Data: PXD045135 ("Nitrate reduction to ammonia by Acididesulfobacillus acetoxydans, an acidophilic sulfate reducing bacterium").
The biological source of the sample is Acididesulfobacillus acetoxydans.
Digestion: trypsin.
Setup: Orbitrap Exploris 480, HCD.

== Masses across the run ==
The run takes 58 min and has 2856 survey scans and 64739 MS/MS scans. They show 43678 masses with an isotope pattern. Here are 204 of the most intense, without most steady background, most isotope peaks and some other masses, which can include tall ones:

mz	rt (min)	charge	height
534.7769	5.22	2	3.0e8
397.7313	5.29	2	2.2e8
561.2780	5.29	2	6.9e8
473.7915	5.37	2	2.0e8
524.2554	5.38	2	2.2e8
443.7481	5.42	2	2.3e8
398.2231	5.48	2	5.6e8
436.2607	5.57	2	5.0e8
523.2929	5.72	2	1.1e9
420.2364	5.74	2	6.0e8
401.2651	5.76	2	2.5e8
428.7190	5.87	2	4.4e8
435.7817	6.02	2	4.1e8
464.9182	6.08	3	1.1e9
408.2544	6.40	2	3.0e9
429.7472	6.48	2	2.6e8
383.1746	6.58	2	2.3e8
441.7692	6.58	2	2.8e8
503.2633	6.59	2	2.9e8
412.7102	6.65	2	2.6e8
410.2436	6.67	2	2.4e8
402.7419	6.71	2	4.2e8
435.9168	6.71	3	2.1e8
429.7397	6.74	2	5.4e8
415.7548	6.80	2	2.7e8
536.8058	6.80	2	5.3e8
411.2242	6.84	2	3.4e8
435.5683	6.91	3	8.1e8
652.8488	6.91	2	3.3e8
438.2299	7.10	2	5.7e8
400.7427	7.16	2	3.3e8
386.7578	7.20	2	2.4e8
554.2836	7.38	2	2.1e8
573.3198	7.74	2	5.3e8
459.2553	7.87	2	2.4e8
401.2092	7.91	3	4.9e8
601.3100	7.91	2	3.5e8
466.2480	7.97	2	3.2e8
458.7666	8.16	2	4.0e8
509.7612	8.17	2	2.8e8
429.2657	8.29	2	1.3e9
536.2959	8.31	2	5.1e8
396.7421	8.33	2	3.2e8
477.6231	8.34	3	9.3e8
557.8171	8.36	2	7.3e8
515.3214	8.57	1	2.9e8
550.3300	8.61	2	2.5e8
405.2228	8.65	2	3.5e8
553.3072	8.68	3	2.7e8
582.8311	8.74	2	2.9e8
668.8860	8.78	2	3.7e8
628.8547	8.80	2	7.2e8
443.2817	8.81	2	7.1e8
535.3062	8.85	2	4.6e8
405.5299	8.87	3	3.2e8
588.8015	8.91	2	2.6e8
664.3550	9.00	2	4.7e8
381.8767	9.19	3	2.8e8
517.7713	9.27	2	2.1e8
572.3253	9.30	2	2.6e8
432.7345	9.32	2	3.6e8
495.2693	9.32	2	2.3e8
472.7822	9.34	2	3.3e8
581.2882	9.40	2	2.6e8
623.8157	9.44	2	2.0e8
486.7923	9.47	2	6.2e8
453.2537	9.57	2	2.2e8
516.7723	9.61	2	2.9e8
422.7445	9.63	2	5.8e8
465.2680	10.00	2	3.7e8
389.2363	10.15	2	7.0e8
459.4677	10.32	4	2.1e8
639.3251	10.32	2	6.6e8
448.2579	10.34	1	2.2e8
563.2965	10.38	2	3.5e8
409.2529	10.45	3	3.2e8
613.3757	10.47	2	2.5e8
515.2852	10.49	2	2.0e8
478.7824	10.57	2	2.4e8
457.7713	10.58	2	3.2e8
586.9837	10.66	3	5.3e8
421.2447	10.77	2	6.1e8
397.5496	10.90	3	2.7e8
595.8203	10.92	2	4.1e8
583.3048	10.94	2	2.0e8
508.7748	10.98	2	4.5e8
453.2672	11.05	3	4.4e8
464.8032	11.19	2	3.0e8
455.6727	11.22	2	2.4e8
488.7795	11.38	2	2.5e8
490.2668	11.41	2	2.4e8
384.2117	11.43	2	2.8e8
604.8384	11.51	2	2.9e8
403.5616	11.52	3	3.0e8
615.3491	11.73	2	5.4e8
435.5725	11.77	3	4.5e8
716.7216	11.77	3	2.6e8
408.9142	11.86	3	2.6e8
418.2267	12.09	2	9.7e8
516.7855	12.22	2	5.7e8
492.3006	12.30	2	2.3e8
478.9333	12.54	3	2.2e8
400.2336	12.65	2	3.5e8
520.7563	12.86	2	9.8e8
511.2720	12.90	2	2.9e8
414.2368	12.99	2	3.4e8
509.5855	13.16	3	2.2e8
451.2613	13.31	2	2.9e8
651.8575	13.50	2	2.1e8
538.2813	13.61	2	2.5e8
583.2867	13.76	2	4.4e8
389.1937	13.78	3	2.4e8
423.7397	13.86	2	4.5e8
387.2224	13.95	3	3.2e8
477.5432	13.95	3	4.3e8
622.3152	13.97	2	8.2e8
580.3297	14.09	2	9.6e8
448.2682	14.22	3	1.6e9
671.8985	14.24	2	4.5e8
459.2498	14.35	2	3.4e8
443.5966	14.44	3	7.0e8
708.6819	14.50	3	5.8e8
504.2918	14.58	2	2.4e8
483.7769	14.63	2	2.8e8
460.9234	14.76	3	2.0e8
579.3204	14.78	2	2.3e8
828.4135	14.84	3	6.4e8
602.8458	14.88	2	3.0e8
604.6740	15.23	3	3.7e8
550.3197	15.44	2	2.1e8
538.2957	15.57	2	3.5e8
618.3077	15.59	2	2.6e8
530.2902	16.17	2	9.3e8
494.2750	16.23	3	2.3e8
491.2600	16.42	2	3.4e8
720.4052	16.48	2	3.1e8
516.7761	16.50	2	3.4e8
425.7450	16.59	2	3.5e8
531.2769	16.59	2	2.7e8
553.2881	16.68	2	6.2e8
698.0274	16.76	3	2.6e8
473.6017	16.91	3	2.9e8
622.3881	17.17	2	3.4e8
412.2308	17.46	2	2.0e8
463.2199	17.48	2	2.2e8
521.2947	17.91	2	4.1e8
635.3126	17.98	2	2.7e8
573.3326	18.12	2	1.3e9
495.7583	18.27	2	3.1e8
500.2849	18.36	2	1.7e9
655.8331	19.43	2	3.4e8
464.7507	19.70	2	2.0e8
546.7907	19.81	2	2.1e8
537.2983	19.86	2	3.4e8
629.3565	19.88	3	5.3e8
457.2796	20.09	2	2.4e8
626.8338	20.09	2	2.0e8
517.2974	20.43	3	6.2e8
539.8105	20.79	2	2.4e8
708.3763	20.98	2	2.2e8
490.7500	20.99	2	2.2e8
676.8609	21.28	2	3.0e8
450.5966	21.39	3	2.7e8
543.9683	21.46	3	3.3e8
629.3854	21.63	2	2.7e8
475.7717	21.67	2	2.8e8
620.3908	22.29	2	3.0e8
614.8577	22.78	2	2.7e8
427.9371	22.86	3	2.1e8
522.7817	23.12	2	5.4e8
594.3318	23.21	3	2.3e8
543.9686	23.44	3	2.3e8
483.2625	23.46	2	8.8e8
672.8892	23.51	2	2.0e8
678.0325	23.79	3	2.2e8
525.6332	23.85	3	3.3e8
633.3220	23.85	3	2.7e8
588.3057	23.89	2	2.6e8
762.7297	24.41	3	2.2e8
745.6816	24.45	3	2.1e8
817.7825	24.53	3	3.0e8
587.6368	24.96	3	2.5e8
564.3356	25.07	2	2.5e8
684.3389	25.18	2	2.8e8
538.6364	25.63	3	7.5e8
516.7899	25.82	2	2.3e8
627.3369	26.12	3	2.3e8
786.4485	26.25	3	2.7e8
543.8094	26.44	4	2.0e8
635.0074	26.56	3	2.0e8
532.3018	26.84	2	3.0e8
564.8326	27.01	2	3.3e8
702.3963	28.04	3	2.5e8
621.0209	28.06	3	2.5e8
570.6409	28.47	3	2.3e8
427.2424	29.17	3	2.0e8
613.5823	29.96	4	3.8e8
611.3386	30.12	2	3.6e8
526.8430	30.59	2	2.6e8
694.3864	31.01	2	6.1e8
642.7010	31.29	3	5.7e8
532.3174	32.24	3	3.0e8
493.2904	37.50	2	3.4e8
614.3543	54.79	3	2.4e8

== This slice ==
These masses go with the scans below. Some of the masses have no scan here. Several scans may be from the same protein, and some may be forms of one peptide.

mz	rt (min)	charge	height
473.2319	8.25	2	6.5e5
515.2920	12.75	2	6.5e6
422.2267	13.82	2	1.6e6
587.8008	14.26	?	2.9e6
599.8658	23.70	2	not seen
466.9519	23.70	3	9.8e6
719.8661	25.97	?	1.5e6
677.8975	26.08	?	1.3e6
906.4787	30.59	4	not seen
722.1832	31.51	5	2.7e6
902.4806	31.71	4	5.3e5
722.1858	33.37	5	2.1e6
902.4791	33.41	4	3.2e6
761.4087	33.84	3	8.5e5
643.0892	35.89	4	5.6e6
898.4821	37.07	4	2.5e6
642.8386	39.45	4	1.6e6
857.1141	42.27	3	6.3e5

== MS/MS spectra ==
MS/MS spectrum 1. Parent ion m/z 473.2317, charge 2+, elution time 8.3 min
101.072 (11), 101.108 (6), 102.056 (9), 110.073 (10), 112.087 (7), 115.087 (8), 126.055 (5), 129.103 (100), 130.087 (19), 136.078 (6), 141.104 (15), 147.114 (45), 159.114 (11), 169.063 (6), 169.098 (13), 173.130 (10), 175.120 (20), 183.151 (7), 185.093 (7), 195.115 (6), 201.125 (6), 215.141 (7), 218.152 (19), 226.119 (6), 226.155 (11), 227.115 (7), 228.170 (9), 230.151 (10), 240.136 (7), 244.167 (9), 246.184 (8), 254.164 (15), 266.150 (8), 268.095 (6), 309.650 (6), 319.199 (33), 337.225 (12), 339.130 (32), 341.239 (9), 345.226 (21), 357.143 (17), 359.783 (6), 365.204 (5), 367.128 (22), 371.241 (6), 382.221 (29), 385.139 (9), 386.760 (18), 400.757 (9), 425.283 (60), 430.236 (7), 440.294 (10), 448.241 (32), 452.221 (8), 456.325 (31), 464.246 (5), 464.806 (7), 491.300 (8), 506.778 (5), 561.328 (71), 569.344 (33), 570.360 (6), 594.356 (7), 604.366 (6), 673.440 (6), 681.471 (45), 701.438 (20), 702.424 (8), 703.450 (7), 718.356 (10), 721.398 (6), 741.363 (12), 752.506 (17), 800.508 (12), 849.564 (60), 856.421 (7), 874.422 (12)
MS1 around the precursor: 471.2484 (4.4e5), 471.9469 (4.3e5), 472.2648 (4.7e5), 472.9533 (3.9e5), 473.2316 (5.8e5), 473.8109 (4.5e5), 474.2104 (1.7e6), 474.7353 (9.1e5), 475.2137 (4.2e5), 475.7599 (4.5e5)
Peptide call: AD[-18.0106]DTLETAK
Posterior probability: 0.65
Alternatives: ADDT[-18.0106]LETAK (0.10); ADD[-18.0106]TLETAK (0.10)
The doubt is over which residue is modified.
From: Adenylate kinase (adk, A0A8S0WEI5)
Annotated peaks for the first candidate: 129.103 y1-18 | 561.328 y5 | 147.114 y1 | 319.199 y3 | 448.241 y4 | 367.128 b4-18 | 130.087 y1-17 | 218.152 y2 | 357.143 a4 | 874.422 y8 | 385.139 b4 | 102.056 Imm-E | 856.421 y8-18 | 430.236 y4-18 | 201.125 y2-17 | 101.108 Imm-K | 169.063 b2

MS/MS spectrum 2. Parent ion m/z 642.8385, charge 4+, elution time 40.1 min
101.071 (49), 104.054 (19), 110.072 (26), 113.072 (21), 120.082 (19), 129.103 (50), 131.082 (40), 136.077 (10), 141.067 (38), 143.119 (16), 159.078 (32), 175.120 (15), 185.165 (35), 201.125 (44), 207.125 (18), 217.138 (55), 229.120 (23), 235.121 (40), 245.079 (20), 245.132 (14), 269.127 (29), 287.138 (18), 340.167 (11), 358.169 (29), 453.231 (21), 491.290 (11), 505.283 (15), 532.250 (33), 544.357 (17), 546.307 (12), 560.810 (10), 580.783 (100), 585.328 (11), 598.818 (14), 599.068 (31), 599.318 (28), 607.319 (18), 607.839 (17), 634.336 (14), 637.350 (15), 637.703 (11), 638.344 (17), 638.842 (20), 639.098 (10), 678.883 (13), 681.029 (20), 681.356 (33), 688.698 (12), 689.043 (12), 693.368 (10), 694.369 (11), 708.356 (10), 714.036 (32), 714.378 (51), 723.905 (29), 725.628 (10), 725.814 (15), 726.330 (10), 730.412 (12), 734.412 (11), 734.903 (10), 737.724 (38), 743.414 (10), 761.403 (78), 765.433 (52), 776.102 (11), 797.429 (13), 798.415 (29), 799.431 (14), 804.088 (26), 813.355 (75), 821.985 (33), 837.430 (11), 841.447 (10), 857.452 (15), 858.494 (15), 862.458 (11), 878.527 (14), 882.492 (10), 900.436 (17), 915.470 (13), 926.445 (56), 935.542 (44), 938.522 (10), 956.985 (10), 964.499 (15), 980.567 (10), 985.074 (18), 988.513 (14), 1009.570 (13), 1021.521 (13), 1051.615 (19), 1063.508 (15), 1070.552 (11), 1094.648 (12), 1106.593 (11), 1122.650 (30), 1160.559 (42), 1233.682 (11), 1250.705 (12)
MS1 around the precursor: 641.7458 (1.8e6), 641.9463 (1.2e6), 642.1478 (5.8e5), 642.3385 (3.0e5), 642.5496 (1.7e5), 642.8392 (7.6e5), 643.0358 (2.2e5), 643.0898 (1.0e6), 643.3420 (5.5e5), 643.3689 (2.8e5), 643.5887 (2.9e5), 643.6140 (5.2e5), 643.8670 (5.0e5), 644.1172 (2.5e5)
Peptide call: GTQAAVLVDRFHIPHISTGDMFR
Posterior probability: 0.99
Alternatives: none in contention
From: Adenylate kinase (adk, A0A8S0WEI5)
Annotated peaks: 580.783 y10^2 | 761.403 y20^3 | 813.355 y7 | 926.445 y8 | 101.071 Imm-Q | 1160.559 y10 | 131.082 a2 | 141.067 b2-18 | 737.724 y19^3 | 532.250 y9^2 | 714.036 y18^3 | 159.078 b2 | 269.127 b3-18 | 358.169 b4 | 110.072 Imm-H | 804.088 y21^3 | 453.231 y3 | 681.029 y17^3 | 104.054 Imm-M | 120.082 Imm-F | 287.138 b3 | 638.344 prec-18^4 | 1063.508 y9 | 857.452 y14^2 | 964.499 y16^2 | 175.120 y1 | 340.167 b4-18 | 1070.552 y18^2 | 726.330 y6

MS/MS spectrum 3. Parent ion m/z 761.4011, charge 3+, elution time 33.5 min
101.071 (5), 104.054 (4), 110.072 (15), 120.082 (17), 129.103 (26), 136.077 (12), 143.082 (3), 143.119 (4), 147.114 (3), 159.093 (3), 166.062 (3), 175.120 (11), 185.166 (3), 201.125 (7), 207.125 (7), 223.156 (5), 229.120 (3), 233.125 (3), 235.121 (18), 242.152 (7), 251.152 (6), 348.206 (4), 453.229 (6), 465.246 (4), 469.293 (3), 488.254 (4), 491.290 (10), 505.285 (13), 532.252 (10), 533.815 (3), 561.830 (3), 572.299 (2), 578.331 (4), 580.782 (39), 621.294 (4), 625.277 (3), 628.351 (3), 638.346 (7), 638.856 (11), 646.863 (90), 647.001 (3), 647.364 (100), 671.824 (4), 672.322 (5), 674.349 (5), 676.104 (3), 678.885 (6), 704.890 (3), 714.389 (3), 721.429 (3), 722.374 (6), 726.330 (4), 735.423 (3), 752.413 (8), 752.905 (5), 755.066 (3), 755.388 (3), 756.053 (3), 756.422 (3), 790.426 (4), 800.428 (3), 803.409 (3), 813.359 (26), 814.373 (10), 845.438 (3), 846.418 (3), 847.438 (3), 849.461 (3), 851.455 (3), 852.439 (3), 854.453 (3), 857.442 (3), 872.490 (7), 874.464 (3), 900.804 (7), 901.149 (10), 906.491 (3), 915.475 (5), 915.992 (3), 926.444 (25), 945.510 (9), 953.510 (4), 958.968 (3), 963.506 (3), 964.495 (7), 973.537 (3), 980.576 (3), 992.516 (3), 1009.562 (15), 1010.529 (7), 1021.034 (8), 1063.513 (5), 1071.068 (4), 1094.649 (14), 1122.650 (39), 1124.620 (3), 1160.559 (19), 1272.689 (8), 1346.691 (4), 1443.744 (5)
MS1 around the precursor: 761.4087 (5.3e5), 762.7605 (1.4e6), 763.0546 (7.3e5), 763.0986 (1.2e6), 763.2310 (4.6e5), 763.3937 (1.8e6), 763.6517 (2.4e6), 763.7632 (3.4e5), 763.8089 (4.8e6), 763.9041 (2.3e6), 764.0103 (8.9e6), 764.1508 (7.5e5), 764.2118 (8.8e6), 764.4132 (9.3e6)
Against scan 2, this peptide measures about 286.14 Da lighter. Recurring here: that scan's y7, y8, y9, y9^2, y10, y10^2, y14^2 and y16^2.
Peptide call: AAVLVDRFHIPHISTGDMFR
Posterior probability: 0.99
Alternatives: none in contention
From: Adenylate kinase (adk, A0A8S0WEI5)
Annotated peaks: 580.782 y10^2 | 1122.650 b10 | 813.359 y7 | 926.444 y8 | 1160.559 y10 | 120.082 Imm-F | 110.072 Imm-H | 1009.562 b9 | 1094.649 a10 | 505.285 b9^2 | 175.120 y1 | 532.252 y9^2 | 1021.034 y17^2 | 872.490 b8 | 242.152 b3 | 964.495 y16^2 | 453.229 y3 | 678.885 b12^2 | 1063.513 y9 | 915.475 b17^2 | 726.330 y6 | 104.054 Imm-M | 348.206 internal HIP | 906.491 b17-18^2 | 735.423 b13^2 | 625.277 y5 | 755.388 prec-18^3 | 849.461 b16-17^2 | 143.082 b2 | 561.830 b10^2 | 857.442 y14^2

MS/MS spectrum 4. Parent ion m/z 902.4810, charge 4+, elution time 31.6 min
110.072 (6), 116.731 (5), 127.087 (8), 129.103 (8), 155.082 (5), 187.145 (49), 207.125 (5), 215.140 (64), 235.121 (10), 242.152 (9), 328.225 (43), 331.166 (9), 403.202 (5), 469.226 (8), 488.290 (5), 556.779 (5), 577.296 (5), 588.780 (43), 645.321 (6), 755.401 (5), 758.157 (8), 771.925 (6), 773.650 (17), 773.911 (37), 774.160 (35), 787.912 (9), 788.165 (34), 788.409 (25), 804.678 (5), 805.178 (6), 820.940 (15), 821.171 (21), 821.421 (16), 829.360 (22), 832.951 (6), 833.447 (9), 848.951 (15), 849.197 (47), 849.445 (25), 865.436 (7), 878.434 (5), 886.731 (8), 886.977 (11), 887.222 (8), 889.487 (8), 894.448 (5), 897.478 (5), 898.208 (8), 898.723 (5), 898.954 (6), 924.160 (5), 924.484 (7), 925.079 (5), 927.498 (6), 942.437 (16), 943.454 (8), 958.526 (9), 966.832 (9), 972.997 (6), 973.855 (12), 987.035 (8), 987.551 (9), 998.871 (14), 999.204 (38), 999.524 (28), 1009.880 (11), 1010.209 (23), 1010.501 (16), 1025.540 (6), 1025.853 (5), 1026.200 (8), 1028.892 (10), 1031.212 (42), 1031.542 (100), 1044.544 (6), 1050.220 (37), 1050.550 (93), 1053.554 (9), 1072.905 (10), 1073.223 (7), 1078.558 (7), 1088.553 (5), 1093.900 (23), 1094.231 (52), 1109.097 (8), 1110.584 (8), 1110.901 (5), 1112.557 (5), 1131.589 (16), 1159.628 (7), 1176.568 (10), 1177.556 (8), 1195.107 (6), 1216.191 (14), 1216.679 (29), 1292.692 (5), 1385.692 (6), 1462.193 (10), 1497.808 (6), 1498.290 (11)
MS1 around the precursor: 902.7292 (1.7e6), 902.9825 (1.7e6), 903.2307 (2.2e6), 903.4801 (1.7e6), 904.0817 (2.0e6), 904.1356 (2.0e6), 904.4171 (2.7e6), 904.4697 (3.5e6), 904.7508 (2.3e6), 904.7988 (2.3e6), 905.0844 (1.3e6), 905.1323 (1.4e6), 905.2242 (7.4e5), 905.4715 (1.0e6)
Peptide call: TILMGPPGAGKGTQAAVLVDRFHIPHISTGDM[+15.9949]FR
Posterior probability: 0.90
Alternatives: none in contention
From: Adenylate kinase (adk, A0A8S0WEI5)
Annotated peaks: 1031.542 y29^3 M+1 | 1050.550 y30^3 M+1 | 215.140 b2 | 1094.231 y31^3 M+1 | 187.145 a2 | 849.197 y32^4 M+1 | 328.225 b3 | 588.780 y10^2 | 1031.212 y29^3 | 999.204 y28^3 M+1 | 1050.220 y30^3 | 849.445 y32^4 M+2 | 1093.900 y31^3 | 829.360 y7 | 1131.589 y32^3 | 942.437 y8 | 848.951 y32^4 | 1216.191 b24^2 | 998.871 y28^3 | 235.121 y3^2 | 1176.568 y10 | 242.152 internal AAV | 898.208 prec-17^4 | 469.226 y3 | 1159.628 b23^2 | 865.436 y14^2 | 1078.558 y18^2 | 645.321 y11^2 | 1497.808 y28^2 | 110.072 Imm-H | 1112.557 y10-64 | 1292.692 b14-17 | 556.779 y10-64^2 | 577.296 y14^3

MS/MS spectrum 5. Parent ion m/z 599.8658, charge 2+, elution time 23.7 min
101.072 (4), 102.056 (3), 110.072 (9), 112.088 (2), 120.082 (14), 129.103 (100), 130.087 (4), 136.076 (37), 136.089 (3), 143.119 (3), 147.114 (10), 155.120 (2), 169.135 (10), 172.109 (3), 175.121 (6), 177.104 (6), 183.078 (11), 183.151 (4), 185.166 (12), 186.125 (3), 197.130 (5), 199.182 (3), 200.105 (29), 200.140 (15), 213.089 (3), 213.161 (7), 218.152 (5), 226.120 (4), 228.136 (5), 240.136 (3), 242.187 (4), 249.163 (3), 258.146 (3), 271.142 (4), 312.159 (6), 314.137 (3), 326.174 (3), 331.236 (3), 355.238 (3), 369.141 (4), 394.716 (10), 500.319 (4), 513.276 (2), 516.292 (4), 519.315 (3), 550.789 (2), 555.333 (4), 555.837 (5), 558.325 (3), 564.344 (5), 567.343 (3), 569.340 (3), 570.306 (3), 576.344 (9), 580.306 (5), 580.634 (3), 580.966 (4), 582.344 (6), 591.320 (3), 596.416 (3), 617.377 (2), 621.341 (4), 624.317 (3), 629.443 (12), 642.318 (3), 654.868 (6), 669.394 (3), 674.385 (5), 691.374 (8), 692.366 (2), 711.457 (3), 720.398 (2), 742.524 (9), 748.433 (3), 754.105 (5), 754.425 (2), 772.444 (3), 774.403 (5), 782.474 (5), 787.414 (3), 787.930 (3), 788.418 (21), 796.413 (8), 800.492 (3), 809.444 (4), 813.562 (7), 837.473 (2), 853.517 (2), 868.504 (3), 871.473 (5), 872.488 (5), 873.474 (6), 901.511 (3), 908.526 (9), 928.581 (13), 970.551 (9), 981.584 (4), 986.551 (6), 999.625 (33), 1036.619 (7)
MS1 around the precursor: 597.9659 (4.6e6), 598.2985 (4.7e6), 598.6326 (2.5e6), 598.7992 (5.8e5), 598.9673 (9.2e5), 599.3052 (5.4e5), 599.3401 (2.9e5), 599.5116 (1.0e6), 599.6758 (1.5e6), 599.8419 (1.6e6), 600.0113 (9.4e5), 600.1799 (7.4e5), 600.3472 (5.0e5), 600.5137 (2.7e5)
Peptide call: AQADALGKILAK
Posterior probability: 0.99
Alternatives: none in contention
From: Adenylate kinase (adk, A0A8S0WEI5)
Annotated peaks: 129.103 y1-18 | 999.625 y10 | 200.105 b2 | 200.140 y2-18 | 928.581 y9 | 629.443 y6 | 183.078 b2-17 | 147.114 y1 | 742.524 y7 | 813.562 y8 | 564.344 y11^2 | 555.837 y11-17^2 | 218.152 y2 | 271.142 b3 | 101.072 Imm-Q | 981.584 b10 | 500.319 y10^2 | 555.333 y11-18^2 | 369.141 b4-17 | 130.087 y1-17 | 868.504 b9 | 172.109 a2 | 331.236 y3

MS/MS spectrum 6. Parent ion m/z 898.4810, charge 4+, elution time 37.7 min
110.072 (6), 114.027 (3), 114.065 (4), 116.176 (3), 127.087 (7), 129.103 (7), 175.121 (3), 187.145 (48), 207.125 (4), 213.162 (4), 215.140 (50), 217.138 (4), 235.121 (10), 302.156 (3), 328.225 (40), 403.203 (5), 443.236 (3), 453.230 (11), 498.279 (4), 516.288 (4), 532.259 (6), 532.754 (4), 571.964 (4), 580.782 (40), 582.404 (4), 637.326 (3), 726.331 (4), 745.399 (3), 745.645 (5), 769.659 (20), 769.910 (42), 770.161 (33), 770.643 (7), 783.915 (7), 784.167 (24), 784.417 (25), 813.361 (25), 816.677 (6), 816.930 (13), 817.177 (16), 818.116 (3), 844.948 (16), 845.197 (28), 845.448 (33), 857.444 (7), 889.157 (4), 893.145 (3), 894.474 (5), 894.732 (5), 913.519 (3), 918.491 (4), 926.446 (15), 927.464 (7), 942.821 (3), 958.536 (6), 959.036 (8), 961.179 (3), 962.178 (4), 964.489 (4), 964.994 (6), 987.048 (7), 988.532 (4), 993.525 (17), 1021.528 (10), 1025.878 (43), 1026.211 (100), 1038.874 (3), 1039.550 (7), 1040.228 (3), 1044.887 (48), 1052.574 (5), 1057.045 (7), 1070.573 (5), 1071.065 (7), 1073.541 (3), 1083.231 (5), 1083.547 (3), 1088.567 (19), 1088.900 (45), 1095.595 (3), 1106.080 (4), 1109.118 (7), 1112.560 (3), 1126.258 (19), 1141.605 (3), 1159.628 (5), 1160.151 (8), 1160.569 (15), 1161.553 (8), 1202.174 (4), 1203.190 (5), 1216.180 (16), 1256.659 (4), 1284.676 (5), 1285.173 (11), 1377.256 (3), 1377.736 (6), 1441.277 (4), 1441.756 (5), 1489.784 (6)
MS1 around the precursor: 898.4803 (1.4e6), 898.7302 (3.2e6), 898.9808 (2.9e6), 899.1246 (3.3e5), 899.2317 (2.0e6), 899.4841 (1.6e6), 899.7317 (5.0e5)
Relative to scan 4, the neutral mass is about 16.00 Da lighter. Shared peaks include scan 4's b2, b3, b23^2 and b24^2. Shifted by that mass, divided by the ion's charge: that scan's y3 to 453.230, y7 to 813.361, y8 to 926.446, y10 to 1160.569, y10^2 to 580.782.
Peptide call: TILMGPPGAGKGTQAAVLVDRFHIPHISTGDMFR
Posterior probability: 0.99
Alternatives: none in contention
From: Adenylate kinase (adk, A0A8S0WEI5)
Annotated peaks: 1026.211 y29^3 M+1 | 215.140 b2 | 1044.887 y30^3 | 187.145 a2 | 1088.900 y31^3 M+1 | 1025.878 y29^3 | 328.225 b3 | 580.782 y10^2 | 845.448 y32^4 M+2 | 845.197 y32^4 M+1 | 813.361 y7 | 1126.258 y32^3 | 1088.567 y31^3 | 993.525 y28^3 | 844.948 y32^4 | 1216.180 b24^2 | 817.177 y31^4 M+2 | 1160.569 y10 | 926.446 y8 | 816.930 y31^4 M+1 | 453.230 y3 | 1285.173 y23^2 M+1 | 235.121 internal PH | 857.444 y14^2 | 816.677 y31^4 | 964.994 y16^2 M+1 | 110.072 Imm-H | 1489.784 y28^2 | 532.259 y9^2 | 1159.628 b23^2 | 1284.676 y23^2 | 1070.573 y18^2 | 964.489 y16^2 | 207.125 internal PH-28 | 516.288 b5 | 498.279 b5-18 | 889.157 b26^3 | 1441.277 y27^2 | 213.162 internal VL | 726.331 y6 | 571.964 y14^3 | 1106.080 y19^2 | 918.491 y25^3 | 175.121 y1 | 1141.605 y20^2 | 302.156 internal LMG | 961.179 y27^3 | 637.326 y11^2

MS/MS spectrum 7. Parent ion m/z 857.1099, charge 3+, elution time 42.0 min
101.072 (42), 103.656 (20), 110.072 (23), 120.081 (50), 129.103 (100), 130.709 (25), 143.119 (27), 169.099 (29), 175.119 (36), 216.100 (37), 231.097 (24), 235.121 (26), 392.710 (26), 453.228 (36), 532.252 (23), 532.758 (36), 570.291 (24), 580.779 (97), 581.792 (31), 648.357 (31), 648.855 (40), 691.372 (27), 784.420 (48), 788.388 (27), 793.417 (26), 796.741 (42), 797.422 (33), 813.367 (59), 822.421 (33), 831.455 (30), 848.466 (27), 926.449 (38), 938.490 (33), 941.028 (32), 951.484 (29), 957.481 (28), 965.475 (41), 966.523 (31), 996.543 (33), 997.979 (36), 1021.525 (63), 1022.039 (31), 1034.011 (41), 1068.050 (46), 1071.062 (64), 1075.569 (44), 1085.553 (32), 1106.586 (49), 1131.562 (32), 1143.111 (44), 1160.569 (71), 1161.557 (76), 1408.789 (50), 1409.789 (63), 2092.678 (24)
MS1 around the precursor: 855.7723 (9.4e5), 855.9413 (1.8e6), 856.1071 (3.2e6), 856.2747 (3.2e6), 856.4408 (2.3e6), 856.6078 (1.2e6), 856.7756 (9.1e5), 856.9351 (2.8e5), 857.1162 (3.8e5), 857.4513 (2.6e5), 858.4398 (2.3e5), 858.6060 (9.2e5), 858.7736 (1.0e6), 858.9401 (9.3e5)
Peptide call: no peptide assigned

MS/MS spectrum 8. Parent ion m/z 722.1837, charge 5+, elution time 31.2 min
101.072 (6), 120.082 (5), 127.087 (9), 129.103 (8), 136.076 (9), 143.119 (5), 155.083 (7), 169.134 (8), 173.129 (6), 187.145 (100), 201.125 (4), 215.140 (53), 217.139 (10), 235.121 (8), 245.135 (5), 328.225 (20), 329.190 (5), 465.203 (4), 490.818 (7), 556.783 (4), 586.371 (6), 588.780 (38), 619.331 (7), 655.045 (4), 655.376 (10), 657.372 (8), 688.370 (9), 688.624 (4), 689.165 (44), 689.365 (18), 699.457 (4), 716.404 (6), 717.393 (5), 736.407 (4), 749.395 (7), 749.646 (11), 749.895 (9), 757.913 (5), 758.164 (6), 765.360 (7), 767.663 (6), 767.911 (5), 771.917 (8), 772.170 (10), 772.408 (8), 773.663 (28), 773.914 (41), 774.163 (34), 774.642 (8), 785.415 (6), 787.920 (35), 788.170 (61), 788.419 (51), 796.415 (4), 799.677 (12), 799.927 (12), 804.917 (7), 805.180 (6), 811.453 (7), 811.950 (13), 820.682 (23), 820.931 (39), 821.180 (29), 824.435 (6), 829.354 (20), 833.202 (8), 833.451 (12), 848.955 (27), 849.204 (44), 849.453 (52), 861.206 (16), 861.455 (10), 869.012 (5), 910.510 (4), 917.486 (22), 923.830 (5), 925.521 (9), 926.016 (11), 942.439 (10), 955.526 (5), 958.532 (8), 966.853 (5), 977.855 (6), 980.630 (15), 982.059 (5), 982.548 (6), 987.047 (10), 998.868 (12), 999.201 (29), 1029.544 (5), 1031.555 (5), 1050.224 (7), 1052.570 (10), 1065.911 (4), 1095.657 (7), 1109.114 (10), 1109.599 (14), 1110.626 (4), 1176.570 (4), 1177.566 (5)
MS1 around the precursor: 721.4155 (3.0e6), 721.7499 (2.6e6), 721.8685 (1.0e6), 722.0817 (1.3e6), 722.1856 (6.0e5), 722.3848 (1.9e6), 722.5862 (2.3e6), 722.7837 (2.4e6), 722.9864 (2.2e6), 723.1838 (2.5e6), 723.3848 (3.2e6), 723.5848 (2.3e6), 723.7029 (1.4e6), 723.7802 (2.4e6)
The same neutral mass as scan 4, in a different charge state and at about the same time. Shared peaks include scan 4's b2, b3, y3^2, y7, y8, y10^2, y28^3 and y30^3.
Peptide call: TILMGPPGAGKGTQAAVLVDRFHIPHISTGDM[+15.9949]FR
Posterior probability: 0.60
Alternatives: none in contention
From: Adenylate kinase (adk, A0A8S0WEI5), if the peptide is right
Annotated peaks: 187.145 a2 | 215.140 b2 | 588.780 y10^2 | 999.201 y28^3 M+1 | 328.225 b3 | 829.354 y7 | 998.868 y28^3 | 942.439 y8 | 235.121 y3^2 | 765.360 y7-64 | 1050.224 y30^3 | 101.072 Imm-Q | 717.393 b16-18^2 | 120.082 Imm-F | 923.830 y25^3 | 556.783 y10-64^2

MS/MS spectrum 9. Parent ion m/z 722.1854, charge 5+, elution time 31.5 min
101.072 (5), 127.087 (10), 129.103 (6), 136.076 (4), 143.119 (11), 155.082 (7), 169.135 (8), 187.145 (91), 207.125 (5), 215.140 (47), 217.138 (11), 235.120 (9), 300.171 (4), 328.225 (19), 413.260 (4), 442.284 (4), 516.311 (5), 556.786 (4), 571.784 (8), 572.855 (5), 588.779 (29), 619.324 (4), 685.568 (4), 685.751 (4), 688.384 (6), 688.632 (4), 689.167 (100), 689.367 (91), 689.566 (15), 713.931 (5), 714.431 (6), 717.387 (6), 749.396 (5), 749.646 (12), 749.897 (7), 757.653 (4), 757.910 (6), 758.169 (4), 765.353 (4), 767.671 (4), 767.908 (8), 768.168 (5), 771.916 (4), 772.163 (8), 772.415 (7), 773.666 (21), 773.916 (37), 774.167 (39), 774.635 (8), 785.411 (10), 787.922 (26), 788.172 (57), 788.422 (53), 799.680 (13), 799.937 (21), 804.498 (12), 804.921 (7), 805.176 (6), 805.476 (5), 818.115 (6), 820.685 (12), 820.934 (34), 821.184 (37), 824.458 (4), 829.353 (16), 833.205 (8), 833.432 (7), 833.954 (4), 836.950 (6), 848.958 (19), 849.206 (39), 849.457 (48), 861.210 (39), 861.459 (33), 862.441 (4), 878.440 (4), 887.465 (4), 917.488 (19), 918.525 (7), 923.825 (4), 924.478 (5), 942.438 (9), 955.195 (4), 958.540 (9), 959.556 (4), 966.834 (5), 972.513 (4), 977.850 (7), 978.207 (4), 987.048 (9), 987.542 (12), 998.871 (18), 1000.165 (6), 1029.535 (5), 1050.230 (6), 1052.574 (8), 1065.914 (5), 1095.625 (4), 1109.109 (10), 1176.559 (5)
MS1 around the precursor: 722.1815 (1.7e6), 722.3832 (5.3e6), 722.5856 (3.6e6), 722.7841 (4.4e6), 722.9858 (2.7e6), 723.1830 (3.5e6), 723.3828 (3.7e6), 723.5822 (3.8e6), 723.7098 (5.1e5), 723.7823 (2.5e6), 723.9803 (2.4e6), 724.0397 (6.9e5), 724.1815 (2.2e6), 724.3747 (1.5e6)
The same neutral mass as scan 4, in a different charge state and at about the same time. Shared peaks include that scan's b2, b3, y7, y8, y10 and y10^2.
Peptide call: TILMGPPGAGKGTQAAVLVDRFHIPHISTGDM[+15.9949]FR
Posterior probability: 0.60
Alternatives: none in contention
From: Adenylate kinase (adk, A0A8S0WEI5), if the peptide is right
Annotated peaks: 187.145 a2 | 215.140 b2 | 588.779 y10^2 | 328.225 b3 | 829.353 y7 | 942.438 y8 | 717.387 b16-18^2 | 749.396 b8-18 | 1176.559 y10 | 101.072 Imm-Q | 765.353 y7-64 | 878.440 y8-64 | 923.825 y25^3

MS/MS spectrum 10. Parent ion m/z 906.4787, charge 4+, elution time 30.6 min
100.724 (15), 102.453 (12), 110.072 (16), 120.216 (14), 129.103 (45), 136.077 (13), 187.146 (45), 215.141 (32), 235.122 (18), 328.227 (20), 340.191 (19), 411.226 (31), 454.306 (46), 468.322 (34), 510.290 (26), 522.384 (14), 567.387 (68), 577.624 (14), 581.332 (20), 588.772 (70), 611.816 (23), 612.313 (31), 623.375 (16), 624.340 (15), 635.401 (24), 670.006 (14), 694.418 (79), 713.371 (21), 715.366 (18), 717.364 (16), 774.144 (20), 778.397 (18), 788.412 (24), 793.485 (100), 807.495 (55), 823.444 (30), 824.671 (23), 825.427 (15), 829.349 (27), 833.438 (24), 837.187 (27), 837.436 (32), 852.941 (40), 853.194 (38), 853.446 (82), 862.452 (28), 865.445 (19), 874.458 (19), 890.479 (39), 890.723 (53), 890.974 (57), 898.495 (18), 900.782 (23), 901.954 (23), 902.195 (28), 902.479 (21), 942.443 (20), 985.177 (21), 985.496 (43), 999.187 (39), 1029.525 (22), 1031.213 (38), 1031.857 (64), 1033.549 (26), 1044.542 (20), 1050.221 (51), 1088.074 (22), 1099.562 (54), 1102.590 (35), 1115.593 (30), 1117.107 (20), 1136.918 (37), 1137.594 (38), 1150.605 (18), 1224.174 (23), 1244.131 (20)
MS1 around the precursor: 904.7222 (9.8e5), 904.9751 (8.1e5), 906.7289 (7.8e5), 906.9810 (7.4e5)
Relative to scan 4, the neutral mass is about 15.99 Da heavier. Shared peaks include scan 4's b2, b3, y7, y8, y10^2, y14^2, y29^3 and y30^3. Moved by the same mass, divided by the ion's charge: scan 4's b24^2 to 1224.174, y32^3 to 1136.918, y32^4 to 852.941.
Peptide call: TILM[+15.9949]GPPGAGKGTQAAVLVDRFHIPHISTGDM[+15.9949]FR
Posterior probability: 0.60
Alternatives: none in contention
From: Adenylate kinase (adk, A0A8S0WEI5), if the peptide is right
Annotated peaks: 853.446 y32^4 M+2 | 588.772 y10^2 | 890.974 prec-64^4 M+2 | 890.723 prec-64^4 M+1 | 1050.221 y30^3 | 187.146 a2 | 852.941 y32^4 | 890.479 prec-64^4 | 1031.213 y29^3 | 853.194 y32^4 M+1 | 1136.918 y32^3 | 215.141 b2 | 829.349 y7 | 833.438 y14-64^2 | 1224.174 b24^2 | 824.671 y31^4 | 328.227 b3 | 942.443 y8 | 865.445 y14^2 | 778.397 y13-18^2 | 110.072 Imm-H

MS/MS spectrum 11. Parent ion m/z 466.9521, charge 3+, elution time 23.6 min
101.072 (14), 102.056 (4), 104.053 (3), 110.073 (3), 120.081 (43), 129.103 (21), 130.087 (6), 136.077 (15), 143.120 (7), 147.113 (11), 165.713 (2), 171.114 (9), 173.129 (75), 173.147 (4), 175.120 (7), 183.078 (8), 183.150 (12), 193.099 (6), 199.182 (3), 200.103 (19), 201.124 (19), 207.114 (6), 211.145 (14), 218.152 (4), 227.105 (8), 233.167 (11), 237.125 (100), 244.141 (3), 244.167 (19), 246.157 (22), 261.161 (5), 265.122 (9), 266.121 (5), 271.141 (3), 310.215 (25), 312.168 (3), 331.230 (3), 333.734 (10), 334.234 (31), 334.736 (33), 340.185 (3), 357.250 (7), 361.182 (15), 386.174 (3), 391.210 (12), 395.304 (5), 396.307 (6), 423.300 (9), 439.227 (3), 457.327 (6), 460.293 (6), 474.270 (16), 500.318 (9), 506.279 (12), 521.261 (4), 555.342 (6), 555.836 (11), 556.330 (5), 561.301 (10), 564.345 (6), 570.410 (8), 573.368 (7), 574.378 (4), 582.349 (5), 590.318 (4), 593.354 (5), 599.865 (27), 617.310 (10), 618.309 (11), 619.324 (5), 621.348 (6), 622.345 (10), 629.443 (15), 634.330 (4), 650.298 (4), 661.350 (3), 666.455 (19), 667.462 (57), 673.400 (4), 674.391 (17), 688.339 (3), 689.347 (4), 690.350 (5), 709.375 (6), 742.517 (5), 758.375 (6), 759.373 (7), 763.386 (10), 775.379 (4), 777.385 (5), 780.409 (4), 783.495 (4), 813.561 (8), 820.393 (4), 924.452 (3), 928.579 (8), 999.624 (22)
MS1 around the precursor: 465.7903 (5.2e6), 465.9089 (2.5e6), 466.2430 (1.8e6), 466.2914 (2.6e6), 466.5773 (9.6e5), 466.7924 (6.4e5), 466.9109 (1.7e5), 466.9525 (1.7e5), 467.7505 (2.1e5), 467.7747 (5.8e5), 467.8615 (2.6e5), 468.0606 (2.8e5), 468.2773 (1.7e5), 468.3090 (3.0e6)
Against scan 5, this peptide measures about 200.12 Da heavier. Recurring here: scan 5's y3, y6, y7, y8, y9, y10, y10^2 and y11^2.
Peptide call: TVAQADALGKILAK
Posterior probability: 0.99
Alternatives: none in contention
From: Adenylate kinase (adk, A0A8S0WEI5)
Annotated peaks: 173.129 a2 | 599.865 y12^2 | 999.624 y10 | 129.103 y1-18 | 201.124 b2 | 244.167 a3 | 629.443 y6 | 101.072 Imm-Q | 555.836 y11-17^2 | 147.113 y1 | 500.318 y10^2 | 928.579 y9 | 813.561 y8 | 130.087 y1-17 | 555.342 y11-18^2 | 564.345 y11^2 | 582.349 b12-18^2 | 742.517 y7 | 218.152 y2 | 271.141 internal AQA | 331.230 y3
Another precursor seems to contribute: SRFPEASFIDAR (3+, m/z 465.91): 175.120 y1 | 244.141 b2 | 246.157 y2 | 361.182 y3 | 391.210 b3 | 474.270 y4 | 617.310 b5 | 775.379 b7

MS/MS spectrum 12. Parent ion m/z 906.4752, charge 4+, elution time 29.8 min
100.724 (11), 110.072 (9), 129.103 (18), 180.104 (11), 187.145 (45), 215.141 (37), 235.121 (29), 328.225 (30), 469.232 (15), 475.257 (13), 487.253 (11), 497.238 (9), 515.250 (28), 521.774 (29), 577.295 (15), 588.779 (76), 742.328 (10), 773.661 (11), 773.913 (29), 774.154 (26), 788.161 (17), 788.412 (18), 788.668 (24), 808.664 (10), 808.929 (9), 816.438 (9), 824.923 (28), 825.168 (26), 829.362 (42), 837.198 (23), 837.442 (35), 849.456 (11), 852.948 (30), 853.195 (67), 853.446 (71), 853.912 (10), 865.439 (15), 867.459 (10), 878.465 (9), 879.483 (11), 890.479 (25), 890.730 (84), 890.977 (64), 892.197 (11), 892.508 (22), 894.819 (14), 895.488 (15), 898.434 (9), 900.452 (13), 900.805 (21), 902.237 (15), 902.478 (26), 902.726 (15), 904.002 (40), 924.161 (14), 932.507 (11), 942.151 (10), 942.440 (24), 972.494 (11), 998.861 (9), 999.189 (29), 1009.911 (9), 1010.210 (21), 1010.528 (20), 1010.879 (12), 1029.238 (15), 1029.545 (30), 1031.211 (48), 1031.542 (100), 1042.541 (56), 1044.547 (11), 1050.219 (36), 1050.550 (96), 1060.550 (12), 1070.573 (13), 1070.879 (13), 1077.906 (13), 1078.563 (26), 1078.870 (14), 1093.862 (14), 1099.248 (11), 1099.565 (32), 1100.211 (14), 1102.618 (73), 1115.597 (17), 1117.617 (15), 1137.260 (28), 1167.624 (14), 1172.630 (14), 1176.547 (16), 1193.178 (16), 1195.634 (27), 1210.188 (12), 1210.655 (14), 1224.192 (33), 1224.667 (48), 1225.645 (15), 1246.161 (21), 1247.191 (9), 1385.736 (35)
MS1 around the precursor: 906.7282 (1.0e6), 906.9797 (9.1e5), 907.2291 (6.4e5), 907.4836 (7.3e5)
Compared with scan 4, the neutral mass is about 15.98 Da heavier. The peaks in common include that scan's y10, y10^2, y14^2, y14^3, y18^2, y28^3, y29^3 and y30^3. Shifted by that mass, divided by the ion's charge: that scan's b23^2 to 1167.624, b24^2 to 1224.192, y31^3 to 1099.248, y32^4 to 852.948.
Peptide call: TILM[+15.9949]GPPGAGKGTQAAVLVDRFHIPHISTGDM[+15.9949]FR
Posterior probability: 0.90
Alternatives: none in contention
From: Adenylate kinase (adk, A0A8S0WEI5)
Annotated peaks: 1031.542 y29^3 M+1 | 1050.550 y30^3 M+1 | 890.730 prec-64^4 M+1 | 588.779 y10^2 | 853.446 y32^4 M+2 | 853.195 y32^4 M+1 | 890.977 prec-64^4 M+2 | 1031.211 y29^3 | 187.145 a2 | 829.362 y7 | 215.141 b2 | 1050.219 y30^3 | 1224.192 b24^2 | 328.225 b3 | 852.948 y32^4 | 999.189 y28^3 M+1 | 235.121 y3^2 | 1078.563 y18^2 | 890.479 prec-64^4 | 942.440 y8 | 1176.547 y10 | 577.295 y14^3 | 1225.645 y11-64 | 865.439 y14^2 | 902.237 prec-17^4 | 469.232 y3 | 1167.624 b23^2 | 475.257 b4 | 972.494 y16^2 | 1099.248 y31^3 | 742.328 y6 | 110.072 Imm-H | 816.438 b24^3 | 998.861 y28^3

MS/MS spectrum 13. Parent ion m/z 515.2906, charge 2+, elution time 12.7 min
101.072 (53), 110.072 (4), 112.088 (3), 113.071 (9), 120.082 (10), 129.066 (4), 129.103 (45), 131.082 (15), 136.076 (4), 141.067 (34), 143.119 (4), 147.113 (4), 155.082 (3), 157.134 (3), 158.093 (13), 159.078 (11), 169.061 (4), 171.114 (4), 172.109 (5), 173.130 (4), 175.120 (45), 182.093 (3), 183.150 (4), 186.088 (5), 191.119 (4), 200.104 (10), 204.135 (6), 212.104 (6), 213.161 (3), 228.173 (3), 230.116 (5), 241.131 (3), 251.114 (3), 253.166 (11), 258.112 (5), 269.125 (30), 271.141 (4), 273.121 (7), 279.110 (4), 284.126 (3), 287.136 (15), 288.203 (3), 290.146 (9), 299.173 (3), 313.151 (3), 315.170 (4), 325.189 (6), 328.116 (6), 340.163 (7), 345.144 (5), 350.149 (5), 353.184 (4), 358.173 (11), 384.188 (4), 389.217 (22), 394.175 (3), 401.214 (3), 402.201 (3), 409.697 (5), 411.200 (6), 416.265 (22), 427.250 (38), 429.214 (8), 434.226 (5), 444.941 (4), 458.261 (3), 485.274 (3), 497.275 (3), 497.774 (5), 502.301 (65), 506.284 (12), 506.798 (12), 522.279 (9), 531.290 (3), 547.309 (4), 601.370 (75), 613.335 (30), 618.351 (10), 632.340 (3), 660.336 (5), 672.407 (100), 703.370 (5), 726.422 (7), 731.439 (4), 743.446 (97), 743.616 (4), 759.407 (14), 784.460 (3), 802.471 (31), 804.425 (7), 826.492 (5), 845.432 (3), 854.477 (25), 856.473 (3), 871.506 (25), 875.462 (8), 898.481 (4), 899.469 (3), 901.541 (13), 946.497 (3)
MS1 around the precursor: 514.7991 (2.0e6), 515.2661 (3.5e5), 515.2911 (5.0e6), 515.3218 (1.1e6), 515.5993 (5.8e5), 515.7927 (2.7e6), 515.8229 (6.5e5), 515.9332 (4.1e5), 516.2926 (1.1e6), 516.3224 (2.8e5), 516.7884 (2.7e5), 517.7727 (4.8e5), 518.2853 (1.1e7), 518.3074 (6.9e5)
Compared with scan 2, the neutral mass is about 1538.76 Da lighter. The peaks in common include scan 2's b2, b3, b4 and y1.
Peptide call: GTQAAVLVDR
Posterior probability: 0.99
Alternatives: none in contention
From: Adenylate kinase (adk, A0A8S0WEI5)
Annotated peaks: 672.407 y6 | 743.446 y7 | 601.370 y5 | 502.301 y4 | 101.072 Imm-Q | 175.120 y1 | 427.250 y8-18^2 | 141.067 b2-18 | 269.125 b3-18 | 854.477 y8-17 | 871.506 y8 | 389.217 y3 | 287.136 b3 | 131.082 a2 | 158.093 y1-17 | 506.284 prec-18^2 | 358.173 b4 | 159.078 b2 | 200.104 internal QA | 290.146 y2 | 429.214 b5 | 726.422 y7-17 | 340.163 b4-18 | 273.121 y2-17 | 411.200 b5-18 | 212.104 internal TQ-18 | 230.116 internal TQ | 172.109 internal QA-28 | 143.119 internal AV-28 | 171.114 internal AV | 271.141 internal QAA | 485.274 y4-17 | 112.088 Imm-R-17 | 401.214 a5 | 213.161 internal VL
Another precursor seems to contribute: KVALALTEGK (2+, m/z 515.32): 147.113 y1 | 204.135 y2 | 228.173 b2 | 434.226 y4 | 547.309 y5 | 618.351 y6 | 731.439 y7 | 802.471 y8 | 901.541 y9

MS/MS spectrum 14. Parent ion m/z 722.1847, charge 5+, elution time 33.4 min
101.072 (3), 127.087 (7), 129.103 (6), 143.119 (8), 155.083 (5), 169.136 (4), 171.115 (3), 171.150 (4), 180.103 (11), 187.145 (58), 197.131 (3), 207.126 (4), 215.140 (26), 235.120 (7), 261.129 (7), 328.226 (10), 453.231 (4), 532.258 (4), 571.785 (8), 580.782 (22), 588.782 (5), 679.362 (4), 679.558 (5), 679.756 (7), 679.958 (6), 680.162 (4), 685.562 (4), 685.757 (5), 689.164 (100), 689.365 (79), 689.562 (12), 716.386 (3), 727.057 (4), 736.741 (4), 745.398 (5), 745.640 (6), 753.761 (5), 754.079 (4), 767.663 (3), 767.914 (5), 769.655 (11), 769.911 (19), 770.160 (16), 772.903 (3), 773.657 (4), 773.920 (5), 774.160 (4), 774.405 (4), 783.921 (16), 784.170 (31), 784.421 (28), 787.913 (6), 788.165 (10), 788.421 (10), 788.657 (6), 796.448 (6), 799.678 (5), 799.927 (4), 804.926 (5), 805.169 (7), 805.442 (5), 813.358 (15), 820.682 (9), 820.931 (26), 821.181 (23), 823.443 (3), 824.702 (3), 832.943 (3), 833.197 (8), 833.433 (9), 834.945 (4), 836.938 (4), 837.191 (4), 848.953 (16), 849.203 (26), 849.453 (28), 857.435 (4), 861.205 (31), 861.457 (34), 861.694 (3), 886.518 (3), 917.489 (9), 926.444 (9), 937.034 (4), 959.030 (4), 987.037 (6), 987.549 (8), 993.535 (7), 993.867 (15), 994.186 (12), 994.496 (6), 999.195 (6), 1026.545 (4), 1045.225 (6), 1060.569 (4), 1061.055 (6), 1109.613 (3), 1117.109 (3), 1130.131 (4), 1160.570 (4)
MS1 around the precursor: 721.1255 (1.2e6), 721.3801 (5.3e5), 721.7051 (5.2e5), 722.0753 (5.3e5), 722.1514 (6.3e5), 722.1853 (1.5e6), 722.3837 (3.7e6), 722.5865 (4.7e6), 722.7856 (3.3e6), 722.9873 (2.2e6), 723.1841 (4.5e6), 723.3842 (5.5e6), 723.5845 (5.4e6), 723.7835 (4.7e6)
Relative to scan 12, the neutral mass is about 15.98 Da lighter. Shared peaks include that scan's b2 and b3. Shifted by that mass, divided by the ion's charge: that scan's y7 to 813.358, y8 to 926.444, y10 to 1160.570, y10^2 to 580.782, y14^2 to 857.435.
Peptide call: TILM[+15.9949]GPPGAGKGTQAAVLVDRFHIPHISTGDMFR
Posterior probability: 0.90
Alternatives: none in contention
From: Adenylate kinase (adk, A0A8S0WEI5)
Annotated peaks: 187.145 a2 | 784.421 b17^2 M+1 | 215.140 b2 | 580.782 y10^2 | 783.921 b17^2 | 993.867 y28^3 M+1 | 813.358 y7 | 328.226 b3 | 926.444 y8 | 571.785 y10-18^2 | 993.535 y28^3 | 1160.570 y10 | 532.258 y9^2 | 453.231 y3 | 857.435 y14^2 | 197.131 b2-18 | 101.072 Imm-Q

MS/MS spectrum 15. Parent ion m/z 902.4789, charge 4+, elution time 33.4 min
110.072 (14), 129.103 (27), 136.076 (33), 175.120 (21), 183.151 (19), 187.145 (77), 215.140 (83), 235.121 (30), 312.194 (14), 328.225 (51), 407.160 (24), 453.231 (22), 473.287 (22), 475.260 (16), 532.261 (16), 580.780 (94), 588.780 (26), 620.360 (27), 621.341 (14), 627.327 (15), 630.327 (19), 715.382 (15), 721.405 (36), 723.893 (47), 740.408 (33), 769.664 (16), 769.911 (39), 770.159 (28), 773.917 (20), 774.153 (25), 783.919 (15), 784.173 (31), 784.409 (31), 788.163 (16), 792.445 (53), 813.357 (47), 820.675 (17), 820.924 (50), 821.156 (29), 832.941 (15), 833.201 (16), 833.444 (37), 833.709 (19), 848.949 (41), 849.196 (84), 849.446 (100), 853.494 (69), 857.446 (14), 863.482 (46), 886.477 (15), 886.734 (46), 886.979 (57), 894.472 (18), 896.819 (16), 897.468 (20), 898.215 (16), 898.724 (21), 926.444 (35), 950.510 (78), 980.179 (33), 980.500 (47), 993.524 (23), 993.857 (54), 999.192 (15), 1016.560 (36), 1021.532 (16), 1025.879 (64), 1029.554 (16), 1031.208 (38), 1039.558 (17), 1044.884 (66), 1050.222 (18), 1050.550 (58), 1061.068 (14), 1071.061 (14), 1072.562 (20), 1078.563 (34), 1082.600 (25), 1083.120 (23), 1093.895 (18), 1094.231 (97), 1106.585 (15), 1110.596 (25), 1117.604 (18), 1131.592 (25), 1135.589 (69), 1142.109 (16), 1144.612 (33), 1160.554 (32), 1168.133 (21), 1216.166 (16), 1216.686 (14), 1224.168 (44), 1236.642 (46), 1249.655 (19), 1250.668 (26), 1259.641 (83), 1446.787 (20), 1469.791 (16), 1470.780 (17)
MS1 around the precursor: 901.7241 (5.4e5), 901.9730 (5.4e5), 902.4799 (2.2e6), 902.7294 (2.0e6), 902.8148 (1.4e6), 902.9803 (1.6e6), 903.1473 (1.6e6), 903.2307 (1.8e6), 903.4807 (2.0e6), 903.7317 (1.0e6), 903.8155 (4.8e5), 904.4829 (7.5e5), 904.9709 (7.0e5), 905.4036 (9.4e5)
Same neutral mass as scan 14, in a different charge state and at about the same time. The peaks in common include scan 14's y3, y7, y8, y9^2, y10, y10^2, y14^2 and y28^3.
Peptide call: TILM[+15.9949]GPPGAGKGTQAAVLVDRFHIPHISTGDMFR
Posterior probability: 0.90
Alternatives: none in contention
From: Adenylate kinase (adk, A0A8S0WEI5)
Annotated peaks: 849.446 y32^4 M+2 | 580.780 y10^2 | 849.196 y32^4 M+1 | 215.140 b2 | 187.145 a2 | 1044.884 y30^3 | 1025.879 y29^3 | 886.979 prec-64^4 M+2 | 993.857 y28^3 M+1 | 328.225 b3 | 820.924 y31^4 M+1 | 813.357 y7 | 886.734 prec-64^4 M+1 | 1224.168 b24^2 | 848.949 y32^4 | 1016.560 b21-18^2 | 926.444 y8 | 1078.563 b12-18 | 1160.554 y10 | 1131.592 y32^3 | 993.524 y28^3 | 453.231 y3 | 175.120 y1 | 1093.895 y31^3 | 894.472 b26^3 | 1039.558 b11 | 820.675 y31^4 | 532.261 y9^2 | 898.215 prec-17^4 | 475.260 b4 | 886.477 prec-64^4 | 783.919 b17^2 | 857.446 y14^2 | 110.072 Imm-H
Another precursor seems to contribute: QRVENLLYQDPLTGQSAATFANIR (3+, m/z 902.48): 473.287 y4 | 627.327 b5 | 721.405 y6 | 740.408 b6 | 792.445 y7 | 853.494 b7 | 863.482 y8 | 950.510 y9 | 1135.589 y11 | 1144.612 b9 | 1236.642 y12 | 1259.641 b10 | 1446.787 y14 | 1469.791 b12

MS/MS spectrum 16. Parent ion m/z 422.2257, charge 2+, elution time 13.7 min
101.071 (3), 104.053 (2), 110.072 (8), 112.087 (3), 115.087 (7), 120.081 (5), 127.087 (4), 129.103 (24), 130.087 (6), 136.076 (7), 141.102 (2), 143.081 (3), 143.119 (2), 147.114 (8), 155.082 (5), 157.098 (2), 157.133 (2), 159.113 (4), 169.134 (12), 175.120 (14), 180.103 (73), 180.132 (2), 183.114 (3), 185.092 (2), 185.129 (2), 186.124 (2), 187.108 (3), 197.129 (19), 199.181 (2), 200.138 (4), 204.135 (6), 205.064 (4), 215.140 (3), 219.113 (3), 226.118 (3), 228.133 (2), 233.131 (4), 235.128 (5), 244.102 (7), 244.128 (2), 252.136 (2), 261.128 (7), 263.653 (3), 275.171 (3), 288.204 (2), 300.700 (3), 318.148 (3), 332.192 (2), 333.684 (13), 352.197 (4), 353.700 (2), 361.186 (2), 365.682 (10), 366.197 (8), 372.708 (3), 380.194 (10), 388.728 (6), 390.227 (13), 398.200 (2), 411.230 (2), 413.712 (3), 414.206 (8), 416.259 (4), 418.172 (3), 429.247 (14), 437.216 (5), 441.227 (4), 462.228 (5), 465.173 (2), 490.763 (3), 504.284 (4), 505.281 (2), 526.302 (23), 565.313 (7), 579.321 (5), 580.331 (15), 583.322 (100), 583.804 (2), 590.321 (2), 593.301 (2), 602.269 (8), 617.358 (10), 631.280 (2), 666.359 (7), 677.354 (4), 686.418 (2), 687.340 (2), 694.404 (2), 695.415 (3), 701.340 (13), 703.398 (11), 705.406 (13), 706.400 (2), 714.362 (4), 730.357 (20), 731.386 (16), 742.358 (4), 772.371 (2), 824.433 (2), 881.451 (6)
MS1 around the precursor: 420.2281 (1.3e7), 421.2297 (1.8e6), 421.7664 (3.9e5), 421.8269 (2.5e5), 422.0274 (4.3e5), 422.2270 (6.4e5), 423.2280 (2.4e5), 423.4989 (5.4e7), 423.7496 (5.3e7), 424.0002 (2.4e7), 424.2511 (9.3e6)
Peptide call: LM[+15.9949]GPPGAGK
Posterior probability: 0.99
Alternatives: none in contention
From: Adenylate kinase (adk, A0A8S0WEI5)
Annotated peaks: 583.322 y7 | 129.103 y1-18 | 526.302 y6 | 730.357 y8 | 197.129 b2-64 | 429.247 y5 | 333.684 y8-64^2 | 390.227 prec-64^2 | 365.682 y8^2 | 380.194 internal PPGAG | 147.114 y1 | 261.128 b2 | 666.359 y8-64 | 130.087 y1-17 | 204.135 y2 | 233.131 a2 | 187.108 y2-17 | 318.148 b3 | 275.171 y3 | 413.712 prec-17^2 | 263.653 y6^2 | 226.118 internal PGA | 186.124 y2-18 | 332.192 y4 | 104.053 Imm-M | 252.136 internal GPP | 505.281 b6-64

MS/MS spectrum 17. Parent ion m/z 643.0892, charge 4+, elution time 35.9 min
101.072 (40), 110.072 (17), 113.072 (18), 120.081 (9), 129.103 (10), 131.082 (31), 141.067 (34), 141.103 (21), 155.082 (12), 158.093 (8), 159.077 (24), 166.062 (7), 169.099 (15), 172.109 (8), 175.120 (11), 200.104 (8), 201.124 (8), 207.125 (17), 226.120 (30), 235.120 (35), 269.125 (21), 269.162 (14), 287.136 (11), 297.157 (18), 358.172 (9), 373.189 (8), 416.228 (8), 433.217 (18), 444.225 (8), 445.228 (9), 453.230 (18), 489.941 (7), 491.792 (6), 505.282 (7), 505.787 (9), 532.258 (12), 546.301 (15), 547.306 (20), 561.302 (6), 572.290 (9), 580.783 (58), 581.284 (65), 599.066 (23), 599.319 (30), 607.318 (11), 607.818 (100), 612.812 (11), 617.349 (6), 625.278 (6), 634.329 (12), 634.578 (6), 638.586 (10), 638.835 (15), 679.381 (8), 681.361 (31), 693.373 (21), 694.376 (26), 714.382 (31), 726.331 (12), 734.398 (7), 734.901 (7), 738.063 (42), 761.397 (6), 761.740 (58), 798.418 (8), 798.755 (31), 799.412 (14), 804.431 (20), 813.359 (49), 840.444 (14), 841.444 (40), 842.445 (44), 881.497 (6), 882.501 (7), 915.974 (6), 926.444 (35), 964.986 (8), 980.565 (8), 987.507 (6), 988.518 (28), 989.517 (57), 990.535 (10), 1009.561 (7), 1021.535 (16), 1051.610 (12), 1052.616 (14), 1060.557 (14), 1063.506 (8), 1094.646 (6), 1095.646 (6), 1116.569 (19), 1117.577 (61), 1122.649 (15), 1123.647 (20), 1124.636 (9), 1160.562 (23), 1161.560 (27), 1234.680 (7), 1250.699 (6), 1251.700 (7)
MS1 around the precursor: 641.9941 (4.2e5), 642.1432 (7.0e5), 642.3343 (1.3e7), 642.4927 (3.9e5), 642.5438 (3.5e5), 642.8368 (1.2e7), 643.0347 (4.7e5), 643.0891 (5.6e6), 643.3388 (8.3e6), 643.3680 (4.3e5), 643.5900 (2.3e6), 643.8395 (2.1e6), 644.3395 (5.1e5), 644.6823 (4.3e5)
Peptide call: GTQAAVLVDRFHIPHISTGDMFR picked at isotope +1
Posterior probability: 0.80
Alternatives: GTQAAVLVDR[+0.9840]FHIPHISTGDMFR (0.05)
Either deamidation, or the instrument picked a heavier isotope.
From: Adenylate kinase (adk, A0A8S0WEI5)
Annotated peaks for the first candidate: 581.284 y10^2 M+1 | 580.783 y10^2 | 813.359 y7 | 101.072 Imm-Q | 926.444 y8 | 141.067 b2-18 | 131.082 a2 | 1161.560 y10 M+1 | 159.077 b2 | 1160.562 y10 | 269.125 b3-18 | 453.230 y3 | 110.072 Imm-H | 638.835 prec-17^4 M+1 | 726.331 y6 | 532.258 y9^2 | 175.120 y1 | 287.136 b3 | 638.586 prec-17^4 | 120.081 Imm-F | 358.172 b4 | 1063.506 y9 | 158.093 y1-17 | 761.397 y20^3 | 625.278 y5

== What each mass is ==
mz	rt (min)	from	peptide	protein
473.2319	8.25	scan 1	AD[-18.0106]DTLETAK (site uncertain)	adk
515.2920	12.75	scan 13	GTQAAVLVDR	adk
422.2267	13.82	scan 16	LM[+15.9949]GPPGAGK	adk
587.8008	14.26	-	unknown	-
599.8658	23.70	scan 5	AQADALGKILAK	adk
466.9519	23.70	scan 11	TVAQADALGKILAK	adk
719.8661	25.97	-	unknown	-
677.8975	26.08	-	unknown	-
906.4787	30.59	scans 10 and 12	TILM[+15.9949]GPPGAGKGTQAAVLVDRFHIPHISTGDM[+15.9949]FR	adk
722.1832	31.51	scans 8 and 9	TILMGPPGAGKGTQAAVLVDRFHIPHISTGDM[+15.9949]FR (uncertain)	adk, if the peptide is right
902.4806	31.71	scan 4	TILMGPPGAGKGTQAAVLVDRFHIPHISTGDM[+15.9949]FR	adk
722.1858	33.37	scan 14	TILM[+15.9949]GPPGAGKGTQAAVLVDRFHIPHISTGDMFR	adk
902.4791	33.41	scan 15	TILM[+15.9949]GPPGAGKGTQAAVLVDRFHIPHISTGDMFR	adk
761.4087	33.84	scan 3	AAVLVDRFHIPHISTGDMFR	adk
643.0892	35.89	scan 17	GTQAAVLVDRFHIPHISTGDMFR picked at isotope +1 (uncertain)	adk
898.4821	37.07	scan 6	TILMGPPGAGKGTQAAVLVDRFHIPHISTGDMFR	adk
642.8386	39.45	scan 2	GTQAAVLVDRFHIPHISTGDMFR	adk
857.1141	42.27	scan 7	unknown	-

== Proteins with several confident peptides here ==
- Scans 1, 2, 3, 4, 5, 6, 11, 12, 13, 14, 15, 16 and 17: 8 peptides of Adenylate kinase (adk, A0A8S0WEI5). These scans cover residues 3-36, 89-102 and 161-169 of its 216 residues. Scans 8, 9 and 10 may belong here too.